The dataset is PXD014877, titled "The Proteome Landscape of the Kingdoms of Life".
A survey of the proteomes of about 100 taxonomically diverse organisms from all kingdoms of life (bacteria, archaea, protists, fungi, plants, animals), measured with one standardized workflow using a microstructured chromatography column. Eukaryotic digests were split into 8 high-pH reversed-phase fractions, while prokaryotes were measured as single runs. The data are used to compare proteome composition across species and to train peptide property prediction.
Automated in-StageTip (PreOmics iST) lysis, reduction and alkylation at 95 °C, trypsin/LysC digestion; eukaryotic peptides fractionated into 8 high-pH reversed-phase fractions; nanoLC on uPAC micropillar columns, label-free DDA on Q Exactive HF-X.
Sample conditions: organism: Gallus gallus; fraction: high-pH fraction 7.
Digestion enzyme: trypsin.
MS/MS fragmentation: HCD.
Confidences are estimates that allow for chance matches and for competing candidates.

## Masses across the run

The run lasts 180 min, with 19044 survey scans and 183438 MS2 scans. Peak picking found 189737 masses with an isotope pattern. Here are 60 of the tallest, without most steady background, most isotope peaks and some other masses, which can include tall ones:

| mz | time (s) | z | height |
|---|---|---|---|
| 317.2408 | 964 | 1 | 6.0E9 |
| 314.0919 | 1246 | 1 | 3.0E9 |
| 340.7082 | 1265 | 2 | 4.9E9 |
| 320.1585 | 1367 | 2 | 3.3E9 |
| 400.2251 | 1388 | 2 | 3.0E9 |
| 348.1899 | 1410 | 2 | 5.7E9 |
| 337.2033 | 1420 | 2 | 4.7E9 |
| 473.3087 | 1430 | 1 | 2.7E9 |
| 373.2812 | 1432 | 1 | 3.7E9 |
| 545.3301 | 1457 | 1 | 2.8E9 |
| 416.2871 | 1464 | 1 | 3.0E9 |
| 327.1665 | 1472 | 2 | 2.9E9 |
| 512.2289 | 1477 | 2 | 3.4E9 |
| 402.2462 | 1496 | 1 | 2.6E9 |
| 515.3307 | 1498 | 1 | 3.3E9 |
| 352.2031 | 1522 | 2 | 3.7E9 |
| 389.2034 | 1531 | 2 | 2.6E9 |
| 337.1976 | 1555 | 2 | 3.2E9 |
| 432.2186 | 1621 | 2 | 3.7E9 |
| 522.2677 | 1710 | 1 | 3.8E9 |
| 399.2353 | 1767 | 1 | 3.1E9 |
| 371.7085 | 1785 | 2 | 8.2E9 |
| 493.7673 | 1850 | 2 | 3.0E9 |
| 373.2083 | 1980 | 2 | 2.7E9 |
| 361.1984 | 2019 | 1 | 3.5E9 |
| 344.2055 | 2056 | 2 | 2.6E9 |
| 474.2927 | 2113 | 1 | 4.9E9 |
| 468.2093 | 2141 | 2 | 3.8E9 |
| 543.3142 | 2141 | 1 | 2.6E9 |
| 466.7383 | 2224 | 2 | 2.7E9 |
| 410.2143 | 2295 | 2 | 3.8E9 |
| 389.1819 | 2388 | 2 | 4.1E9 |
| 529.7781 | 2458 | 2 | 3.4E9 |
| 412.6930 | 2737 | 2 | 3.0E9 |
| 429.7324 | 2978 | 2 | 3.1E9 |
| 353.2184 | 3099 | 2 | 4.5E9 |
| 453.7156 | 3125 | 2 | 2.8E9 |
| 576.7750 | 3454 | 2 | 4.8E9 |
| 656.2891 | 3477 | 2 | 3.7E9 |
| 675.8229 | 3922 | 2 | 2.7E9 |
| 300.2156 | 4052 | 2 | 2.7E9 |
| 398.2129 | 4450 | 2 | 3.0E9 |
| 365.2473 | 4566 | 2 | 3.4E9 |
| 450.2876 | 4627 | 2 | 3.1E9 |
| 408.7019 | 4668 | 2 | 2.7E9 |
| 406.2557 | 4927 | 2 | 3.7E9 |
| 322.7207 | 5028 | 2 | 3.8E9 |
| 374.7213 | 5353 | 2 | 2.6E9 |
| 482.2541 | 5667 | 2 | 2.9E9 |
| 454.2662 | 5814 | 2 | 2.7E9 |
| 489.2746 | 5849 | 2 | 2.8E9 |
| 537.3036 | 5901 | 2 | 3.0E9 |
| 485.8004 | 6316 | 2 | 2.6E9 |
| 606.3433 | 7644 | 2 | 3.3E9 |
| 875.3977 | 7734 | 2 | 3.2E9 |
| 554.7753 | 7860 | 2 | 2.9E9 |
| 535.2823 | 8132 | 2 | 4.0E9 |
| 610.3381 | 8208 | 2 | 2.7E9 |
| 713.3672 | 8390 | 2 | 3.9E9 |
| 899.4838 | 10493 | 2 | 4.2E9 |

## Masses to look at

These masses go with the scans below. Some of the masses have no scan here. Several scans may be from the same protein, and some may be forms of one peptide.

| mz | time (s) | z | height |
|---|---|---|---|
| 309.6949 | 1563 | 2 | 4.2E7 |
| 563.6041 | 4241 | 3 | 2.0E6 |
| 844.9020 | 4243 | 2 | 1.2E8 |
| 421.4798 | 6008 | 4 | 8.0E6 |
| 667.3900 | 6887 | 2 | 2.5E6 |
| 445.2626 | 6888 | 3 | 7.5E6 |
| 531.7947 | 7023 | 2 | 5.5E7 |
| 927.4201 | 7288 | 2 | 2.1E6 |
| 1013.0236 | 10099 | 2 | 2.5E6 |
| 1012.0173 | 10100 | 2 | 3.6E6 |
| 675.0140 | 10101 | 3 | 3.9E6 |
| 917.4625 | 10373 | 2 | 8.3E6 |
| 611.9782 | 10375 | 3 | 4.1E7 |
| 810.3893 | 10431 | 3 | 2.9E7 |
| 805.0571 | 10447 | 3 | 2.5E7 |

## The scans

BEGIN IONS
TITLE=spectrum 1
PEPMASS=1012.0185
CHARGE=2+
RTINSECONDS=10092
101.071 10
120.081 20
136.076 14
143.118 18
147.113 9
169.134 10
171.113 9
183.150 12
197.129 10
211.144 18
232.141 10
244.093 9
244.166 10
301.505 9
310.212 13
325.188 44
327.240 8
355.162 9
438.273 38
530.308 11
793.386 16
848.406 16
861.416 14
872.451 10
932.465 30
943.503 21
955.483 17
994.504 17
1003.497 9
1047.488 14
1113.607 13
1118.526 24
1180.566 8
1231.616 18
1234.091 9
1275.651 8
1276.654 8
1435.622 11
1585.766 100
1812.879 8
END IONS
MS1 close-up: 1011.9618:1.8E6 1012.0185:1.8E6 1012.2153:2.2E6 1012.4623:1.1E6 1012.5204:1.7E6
Rank 1: IPVQPEQLADAGFYYVGR
Estimated confidence: 0.99
Other contenders: n/a
What each peak is: 1585.77 = y14+; 325.19 = PVQ internal; 438.27 = b4+; 932.47 = y8+; 1118.53 = y10+; 120.08 = F immonium; 211.14 = b2+; 1231.62 = y11+; 955.48 = y17++; 848.41 = y15-H2O++; 793.39 = y14++; 136.08 = Y immonium; 861.42 = y7+; 1047.49 = y9+; 310.21 = b3+; 183.15 = a2+; 101.07 = Q immonium; 169.13 = PV-CO internal; 197.13 = PV internal; 232.14 = y2+; 355.16 = QPE internal; 244.09 = DAG internal; 1003.50 = precursor-NH3++; 1812.88 = y16+

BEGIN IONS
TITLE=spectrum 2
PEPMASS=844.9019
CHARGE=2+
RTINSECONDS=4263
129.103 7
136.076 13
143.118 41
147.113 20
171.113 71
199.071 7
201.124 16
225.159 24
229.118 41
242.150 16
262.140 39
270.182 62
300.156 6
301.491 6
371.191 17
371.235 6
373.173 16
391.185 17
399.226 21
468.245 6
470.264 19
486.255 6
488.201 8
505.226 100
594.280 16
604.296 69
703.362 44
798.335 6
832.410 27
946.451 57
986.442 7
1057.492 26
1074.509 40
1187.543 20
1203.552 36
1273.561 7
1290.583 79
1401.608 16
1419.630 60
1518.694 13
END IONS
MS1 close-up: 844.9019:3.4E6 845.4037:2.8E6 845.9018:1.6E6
Rank 1: GLVESEQNEVVNEDK
Estimated confidence: 0.99
Other contenders: n/a
What each peak is: 505.23 = y4+; 1290.58 = y11+; 171.11 = b2+; 604.30 = y5+; 270.18 = b3+; 1419.63 = y12+; 946.45 = y8+; 703.36 = y6+; 229.12 = VE internal; 143.12 = a2+; 1074.51 = y9+; 262.14 = y2+; 1203.55 = y10+; 832.41 = y7+; 1057.49 = y9-NH3+; 399.23 = b4+; 147.11 = y1+; 391.19 = y3+; 373.17 = y3-H2O+; 1401.61 = y12-H2O+; 201.12 = VE-CO internal; 1518.69 = y13+; 488.20 = y4-NH3+; 1273.56 = y11-NH3+; 986.44 = b9+; 129.10 = y1-H2O+; 468.25 = b5-H2O+; 486.26 = b5+

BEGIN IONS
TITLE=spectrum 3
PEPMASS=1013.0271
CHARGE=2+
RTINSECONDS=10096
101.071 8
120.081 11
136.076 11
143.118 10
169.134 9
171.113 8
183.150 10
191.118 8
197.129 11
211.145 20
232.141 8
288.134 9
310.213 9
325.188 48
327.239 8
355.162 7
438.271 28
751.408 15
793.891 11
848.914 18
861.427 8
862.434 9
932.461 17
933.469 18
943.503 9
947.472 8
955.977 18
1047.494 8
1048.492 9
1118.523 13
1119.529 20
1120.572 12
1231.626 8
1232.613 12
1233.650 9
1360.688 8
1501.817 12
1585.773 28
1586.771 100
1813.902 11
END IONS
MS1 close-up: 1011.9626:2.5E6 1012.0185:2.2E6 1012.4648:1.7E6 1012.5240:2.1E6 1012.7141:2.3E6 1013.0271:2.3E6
Rank 1: IPVQPEQLADAGFYYVGR picked at isotope +2
Estimated confidence: 0.65
Other contenders: IPVQPEQ(+0.98)LADAGFYYVGR picked at isotope +1 - 0.25
The extra dalton could be deamidation or an isotope peak.
What each peak is (best match): 1586.77 = y14+ isotope; 325.19 = PVQ internal; 1585.77 = y14+; 438.27 = b4+; 211.15 = b2+; 1119.53 = y10+ isotope; 848.91 = y15-NH3++; 933.47 = y8+ isotope; 932.46 = y8+; 1118.52 = y10+; 120.08 = F immonium; 136.08 = Y immonium; 183.15 = a2+; 1048.49 = y9+ isotope; 862.43 = y7+ isotope; 310.21 = b3+; 861.43 = y7+; 232.14 = y2+; 101.07 = Q immonium; 1047.49 = y9+; 1231.63 = y11+; 355.16 = QPE internal

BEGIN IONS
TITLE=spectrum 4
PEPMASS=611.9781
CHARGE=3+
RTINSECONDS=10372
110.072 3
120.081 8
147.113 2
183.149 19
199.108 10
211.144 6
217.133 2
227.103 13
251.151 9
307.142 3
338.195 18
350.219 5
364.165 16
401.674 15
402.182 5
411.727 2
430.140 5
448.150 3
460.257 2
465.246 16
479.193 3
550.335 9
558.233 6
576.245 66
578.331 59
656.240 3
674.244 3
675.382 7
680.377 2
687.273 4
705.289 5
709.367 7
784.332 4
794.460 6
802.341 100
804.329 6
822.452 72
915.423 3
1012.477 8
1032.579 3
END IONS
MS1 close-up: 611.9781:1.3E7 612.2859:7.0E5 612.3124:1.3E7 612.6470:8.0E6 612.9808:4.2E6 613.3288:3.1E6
Rank 1: LHVDIPFPIPEPDGC(+57.02)K
Estimated confidence: 0.99
Other contenders: n/a
What each peak is: 802.34 = y7+; 822.45 = b7+; 576.25 = y5+; 578.33 = b5+; 183.15 = IP-CO internal; 338.20 = b6++; 364.17 = y3+; 465.25 = b4+; 401.67 = y7++; 227.10 = PE internal; 199.11 = PE-CO internal; 251.15 = b2+; 550.34 = a5+; 120.08 = F immonium; 1012.48 = y9+; 675.38 = b6+; 794.46 = a7+; 211.14 = IP internal; 558.23 = y5-H2O+; 350.22 = b3+; 705.29 = y6+; 430.14 = PDGC(+57.02) internal; 687.27 = y6-H2O+; 784.33 = y7-H2O+; 915.42 = y8+; 110.07 = H immonium; 656.24 = PEPDGC(+57.02) internal; 1032.58 = b9+; 479.19 = y4+; 307.14 = y2+; 411.73 = b7++; 460.26 = b8++; 147.11 = y1+

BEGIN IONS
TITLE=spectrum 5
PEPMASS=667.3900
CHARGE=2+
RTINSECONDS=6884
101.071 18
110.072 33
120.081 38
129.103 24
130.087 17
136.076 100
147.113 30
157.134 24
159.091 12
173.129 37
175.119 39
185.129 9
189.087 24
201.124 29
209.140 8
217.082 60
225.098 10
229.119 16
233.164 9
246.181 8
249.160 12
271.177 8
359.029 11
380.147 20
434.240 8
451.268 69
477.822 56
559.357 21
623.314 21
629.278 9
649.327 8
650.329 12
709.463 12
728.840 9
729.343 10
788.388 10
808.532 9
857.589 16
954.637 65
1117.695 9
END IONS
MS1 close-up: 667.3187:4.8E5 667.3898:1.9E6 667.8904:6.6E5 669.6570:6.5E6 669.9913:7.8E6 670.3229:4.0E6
Rank 1: SEYPSIK(+57.02)LIVK
Estimated confidence: 0.65
Other contenders: n/a
What each peak is: 136.08 = Y immonium; 954.64 = y8+; 217.08 = b2+; 477.82 = y8++; 173.13 = SI-CO internal; 147.11 = y1+; 201.12 = SI internal; 129.10 = y1-H2O+; 189.09 = a2+; 559.36 = y9++; 380.15 = b3+; 130.09 = y1-NH3+; 857.59 = y7+; 709.46 = PSIK(+57.02)LI internal; 1117.70 = y9+; 246.18 = y2+

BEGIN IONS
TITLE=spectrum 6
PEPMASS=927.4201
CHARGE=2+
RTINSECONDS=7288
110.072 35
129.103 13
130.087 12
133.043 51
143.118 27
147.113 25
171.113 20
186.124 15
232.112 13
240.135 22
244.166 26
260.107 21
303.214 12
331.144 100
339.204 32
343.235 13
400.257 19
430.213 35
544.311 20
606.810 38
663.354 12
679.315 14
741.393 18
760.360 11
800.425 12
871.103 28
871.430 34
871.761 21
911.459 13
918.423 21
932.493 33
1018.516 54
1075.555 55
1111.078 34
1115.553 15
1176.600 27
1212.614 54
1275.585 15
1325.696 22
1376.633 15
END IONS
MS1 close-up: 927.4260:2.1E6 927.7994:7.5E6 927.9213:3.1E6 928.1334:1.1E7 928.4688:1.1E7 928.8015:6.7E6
Rank 1: VAC(+57.02)FTC(+57.02)GGQLSNWEPK
Estimated confidence: 0.99
Other contenders: n/a
What each peak is: 331.14 = b3+; 133.04 = C(cam) immonium; 143.12 = a2+; 244.17 = y2+; 147.11 = y1+; 918.42 = precursor-H2O++; 171.11 = b2+; 1376.63 = y12+; 1115.55 = y10+; 1275.59 = y11+; 129.10 = y1-H2O+; 130.09 = y1-NH3+; 760.36 = y6+

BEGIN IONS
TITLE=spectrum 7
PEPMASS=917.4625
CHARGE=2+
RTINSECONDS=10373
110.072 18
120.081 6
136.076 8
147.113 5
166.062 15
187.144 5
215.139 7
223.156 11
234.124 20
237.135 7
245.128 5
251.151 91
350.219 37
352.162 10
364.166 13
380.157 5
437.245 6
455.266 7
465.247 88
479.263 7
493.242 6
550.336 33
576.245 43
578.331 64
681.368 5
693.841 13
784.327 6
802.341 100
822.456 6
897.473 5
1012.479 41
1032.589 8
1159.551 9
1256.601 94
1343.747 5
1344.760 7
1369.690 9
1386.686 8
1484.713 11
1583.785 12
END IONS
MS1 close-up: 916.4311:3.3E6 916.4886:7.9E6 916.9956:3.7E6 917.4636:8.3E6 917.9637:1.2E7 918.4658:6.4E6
Same neutral mass as scan 4, in a different charge state and at about the same time. The peaks in common include scan 4's b5+, b7+, b9+, y1+, y3+, y5+, y7+ and y9+.
Rank 1: LHVDIPFPIPEPDGC(+57.02)K
Estimated confidence: 0.99
Other contenders: n/a
What each peak is: 802.34 = y7+; 1256.60 = y11+; 251.15 = b2+; 465.25 = b4+; 578.33 = b5+; 576.25 = y5+; 1012.48 = y9+; 350.22 = b3+; 550.34 = a5+; 110.07 = H immonium; 364.17 = y3+; 1583.79 = y14+; 223.16 = a2+; 1484.71 = y13+; 352.16 = HVD internal; 1369.69 = y12+; 1159.55 = y10+; 1032.59 = b9+; 455.27 = IPFP internal; 237.14 = HV internal; 822.46 = b7+; 120.08 = F immonium; 784.33 = y7-H2O+; 147.11 = y1+; 245.13 = PF internal

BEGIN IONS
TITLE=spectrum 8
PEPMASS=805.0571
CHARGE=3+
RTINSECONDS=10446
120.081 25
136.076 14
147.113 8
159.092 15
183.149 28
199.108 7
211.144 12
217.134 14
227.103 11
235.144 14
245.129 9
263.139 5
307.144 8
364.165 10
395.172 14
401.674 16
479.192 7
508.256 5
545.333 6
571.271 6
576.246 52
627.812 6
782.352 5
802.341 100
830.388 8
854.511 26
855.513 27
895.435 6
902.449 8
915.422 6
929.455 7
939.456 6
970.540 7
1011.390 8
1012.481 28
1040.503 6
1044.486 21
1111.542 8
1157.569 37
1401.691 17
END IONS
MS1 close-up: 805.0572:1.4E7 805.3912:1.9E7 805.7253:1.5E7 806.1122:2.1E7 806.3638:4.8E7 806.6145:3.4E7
Relative to scan 4, this peptide measures about 579.24 Da heavier. Shared peaks include that scan's y2+, y3+, y4+, y5+, y7+, y7++, y8+ and y9+. Shifted by that mass, divided by the ion's charge: scan 4's b2+ to 830.39 (b7+ here), b3+ to 929.46 (b8+ here), b4+ to 1044.49 (b9+ here), b5+ to 1157.57 (b10+ here), b6++ to 627.81 (b11++ here).
Rank 1: VYGEMLHVDIPFPIPEPDGC(+57.02)K
Estimated confidence: 0.99
Other contenders: n/a
What each peak is: 802.34 = y7+; 576.25 = y5+; 1157.57 = b10+; 1012.48 = y9+; 183.15 = IP-CO internal; 120.08 = F immonium; 1044.49 = b9+; 1401.69 = b12+; 401.67 = y7++; 136.08 = Y immonium; 235.14 = a2+; 211.14 = IP internal; 227.10 = PE internal; 364.17 = y3+; 245.13 = b2-H2O+; 830.39 = b7+; 307.14 = y2+; 147.11 = y1+; 479.19 = y4+; 929.46 = b8+; 199.11 = PE-CO internal; 915.42 = y8+; 627.81 = b11++; 571.27 = y10-H2O++; 263.14 = b2+

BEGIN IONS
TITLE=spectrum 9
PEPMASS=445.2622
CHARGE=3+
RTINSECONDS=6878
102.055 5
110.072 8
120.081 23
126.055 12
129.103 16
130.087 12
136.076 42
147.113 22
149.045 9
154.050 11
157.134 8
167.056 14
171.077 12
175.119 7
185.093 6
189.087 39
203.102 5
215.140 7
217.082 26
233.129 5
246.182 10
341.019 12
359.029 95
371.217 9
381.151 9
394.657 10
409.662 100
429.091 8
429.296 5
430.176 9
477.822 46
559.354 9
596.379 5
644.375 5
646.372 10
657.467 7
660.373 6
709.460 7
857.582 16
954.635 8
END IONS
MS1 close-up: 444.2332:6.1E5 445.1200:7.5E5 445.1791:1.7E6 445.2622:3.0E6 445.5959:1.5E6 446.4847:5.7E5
Rank 1: SEYPSIK(+57.02)LIVK
Estimated confidence: 0.70
Other contenders: n/a
What each peak is: 477.82 = y8++; 136.08 = Y immonium; 189.09 = a2+; 217.08 = b2+; 147.11 = y1+; 129.10 = y1-H2O+; 857.58 = y7+; 130.09 = y1-NH3+; 246.18 = y2+; 559.35 = y9++; 954.64 = y8+; 709.46 = PSIK(+57.02)LI internal; 657.47 = y5+; 102.06 = E immonium; 429.30 = y7++; 596.38 = PSIK(+57.02)L internal

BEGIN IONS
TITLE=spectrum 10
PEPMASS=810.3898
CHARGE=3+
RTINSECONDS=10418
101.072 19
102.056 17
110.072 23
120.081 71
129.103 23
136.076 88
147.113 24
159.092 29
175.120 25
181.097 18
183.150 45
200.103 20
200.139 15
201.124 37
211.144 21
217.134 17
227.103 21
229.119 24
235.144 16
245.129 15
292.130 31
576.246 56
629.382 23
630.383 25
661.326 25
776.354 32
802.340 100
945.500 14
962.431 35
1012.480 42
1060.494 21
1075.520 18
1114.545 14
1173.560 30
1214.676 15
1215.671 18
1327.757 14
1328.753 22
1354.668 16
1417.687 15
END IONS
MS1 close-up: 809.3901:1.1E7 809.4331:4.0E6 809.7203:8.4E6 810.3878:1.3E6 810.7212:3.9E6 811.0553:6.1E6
Against scan 8, the neutral mass is about 16.00 Da heavier. Recurring here: scan 8's y1+, y5+, y7+ and y9+. Moved by the same mass: that scan's b10+ to 1173.56, b12+ to 1417.69.
Rank 1: VYGEM(+15.99)LHVDIPFPIPEPDGC(+57.02)K
Estimated confidence: 0.90
Other contenders: n/a
What each peak is: 802.34 = y7+; 136.08 = Y immonium; 120.08 = F immonium; 576.25 = y5+; 183.15 = IP-CO internal; 1012.48 = y9+; 201.12 = DI-CO internal; 1173.56 = b10+; 147.11 = y1+; 229.12 = DI internal; 110.07 = H immonium; 129.10 = y1-H2O+; 211.14 = IP internal; 227.10 = PE internal; 102.06 = E immonium; 235.14 = a2+; 1417.69 = b12+; 245.13 = b2-H2O+

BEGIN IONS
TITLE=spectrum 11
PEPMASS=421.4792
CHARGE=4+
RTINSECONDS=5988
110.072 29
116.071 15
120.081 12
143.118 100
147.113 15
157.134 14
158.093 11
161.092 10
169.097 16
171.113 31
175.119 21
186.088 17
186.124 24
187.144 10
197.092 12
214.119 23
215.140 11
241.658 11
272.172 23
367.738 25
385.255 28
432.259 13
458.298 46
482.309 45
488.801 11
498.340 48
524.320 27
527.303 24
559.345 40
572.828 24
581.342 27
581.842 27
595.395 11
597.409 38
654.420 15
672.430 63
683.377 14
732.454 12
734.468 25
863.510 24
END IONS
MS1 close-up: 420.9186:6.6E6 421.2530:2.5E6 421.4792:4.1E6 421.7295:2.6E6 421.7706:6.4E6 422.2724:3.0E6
Rank 1: STNVLDPSHHIPPLR
Estimated confidence: 0.90
Other contenders: n/a
What each peak is: 482.31 = y4+; 110.07 = H immonium; 385.26 = y3+; 527.30 = y9++; 175.12 = y1+; 732.45 = y6+; 595.40 = y5+; 241.66 = y4++; 158.09 = y1-NH3+; 161.09 = a2+

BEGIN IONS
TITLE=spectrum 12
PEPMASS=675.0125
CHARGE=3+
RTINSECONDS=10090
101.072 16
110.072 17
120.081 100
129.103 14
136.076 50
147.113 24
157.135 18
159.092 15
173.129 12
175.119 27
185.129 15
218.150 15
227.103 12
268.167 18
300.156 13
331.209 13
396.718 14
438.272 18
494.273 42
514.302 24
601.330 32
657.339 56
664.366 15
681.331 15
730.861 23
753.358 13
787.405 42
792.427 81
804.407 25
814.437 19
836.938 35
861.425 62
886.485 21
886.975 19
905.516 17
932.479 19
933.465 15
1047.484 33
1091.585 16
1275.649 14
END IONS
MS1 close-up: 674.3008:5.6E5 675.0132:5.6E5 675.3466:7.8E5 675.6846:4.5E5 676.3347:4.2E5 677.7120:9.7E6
Same neutral mass as scan 1, in a different charge state and at about the same time. The peaks in common include that scan's b4+, y7+, y8+ and y9+.
Rank 1: IPVQPEQLADAGFYYVGR
Estimated confidence: 0.99
Other contenders: n/a
What each peak is: 120.08 = F immonium; 792.43 = b7+; 861.43 = y7+; 657.34 = y5+; 136.08 = Y immonium; 494.27 = y4+; 1047.48 = y9+; 175.12 = y1+; 804.41 = y6+; 932.48 = y8+; 157.14 = LA-CO internal; 438.27 = b4+; 905.52 = b8+; 1091.59 = b10+; 101.07 = Q immonium; 664.37 = b6+; 185.13 = LA internal; 331.21 = y3+; 300.16 = LAD internal; 227.10 = PE internal

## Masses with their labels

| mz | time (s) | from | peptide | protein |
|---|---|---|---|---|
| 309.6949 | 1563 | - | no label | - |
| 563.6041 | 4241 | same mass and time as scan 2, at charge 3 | GLVESEQNEVVNEDK | BMS1 |
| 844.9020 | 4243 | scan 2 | GLVESEQNEVVNEDK | BMS1 |
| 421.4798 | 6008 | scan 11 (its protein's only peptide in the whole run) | STNVLDPSHHIPPLR | TM7SF3 (rests on one peptide) |
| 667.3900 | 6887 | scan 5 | SEYPSIK(+57.02)LIVK (uncertain) | NPC2, if the peptide is right |
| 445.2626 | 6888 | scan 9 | SEYPSIK(+57.02)LIVK (uncertain) | NPC2, if the peptide is right |
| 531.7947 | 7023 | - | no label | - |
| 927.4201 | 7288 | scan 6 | VAC(+57.02)FTC(+57.02)GGQLSNWEPK | BIRC2 |
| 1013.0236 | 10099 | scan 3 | IPVQPEQLADAGFYYVGR picked at isotope +2 (uncertain) | BIRC2 |
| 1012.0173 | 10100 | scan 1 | IPVQPEQLADAGFYYVGR | BIRC2 |
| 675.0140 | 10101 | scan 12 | IPVQPEQLADAGFYYVGR | BIRC2 |
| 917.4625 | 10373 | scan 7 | LHVDIPFPIPEPDGC(+57.02)K | NPC2 |
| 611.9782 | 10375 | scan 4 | LHVDIPFPIPEPDGC(+57.02)K | NPC2 |
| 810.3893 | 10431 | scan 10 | VYGEM(+15.99)LHVDIPFPIPEPDGC(+57.02)K | NPC2 |
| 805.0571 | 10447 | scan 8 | VYGEMLHVDIPFPIPEPDGC(+57.02)K | NPC2 |

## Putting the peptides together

- Scans 1, 3, 6 and 12: 2 peptides of Baculoviral IAP repeat containing 2 (BIRC2, A0A8V0XPA9). These scans cover residues 210-225 and 276-293 of its 610 residues.
- Scans 4, 7, 8 and 10: 2 peptides of NPC intracellular cholesterol transporter 2 (NPC2, Q5ZJS7). These scans cover residues 73-93 of its 148 residues. Scans 5 and 9 may belong here too.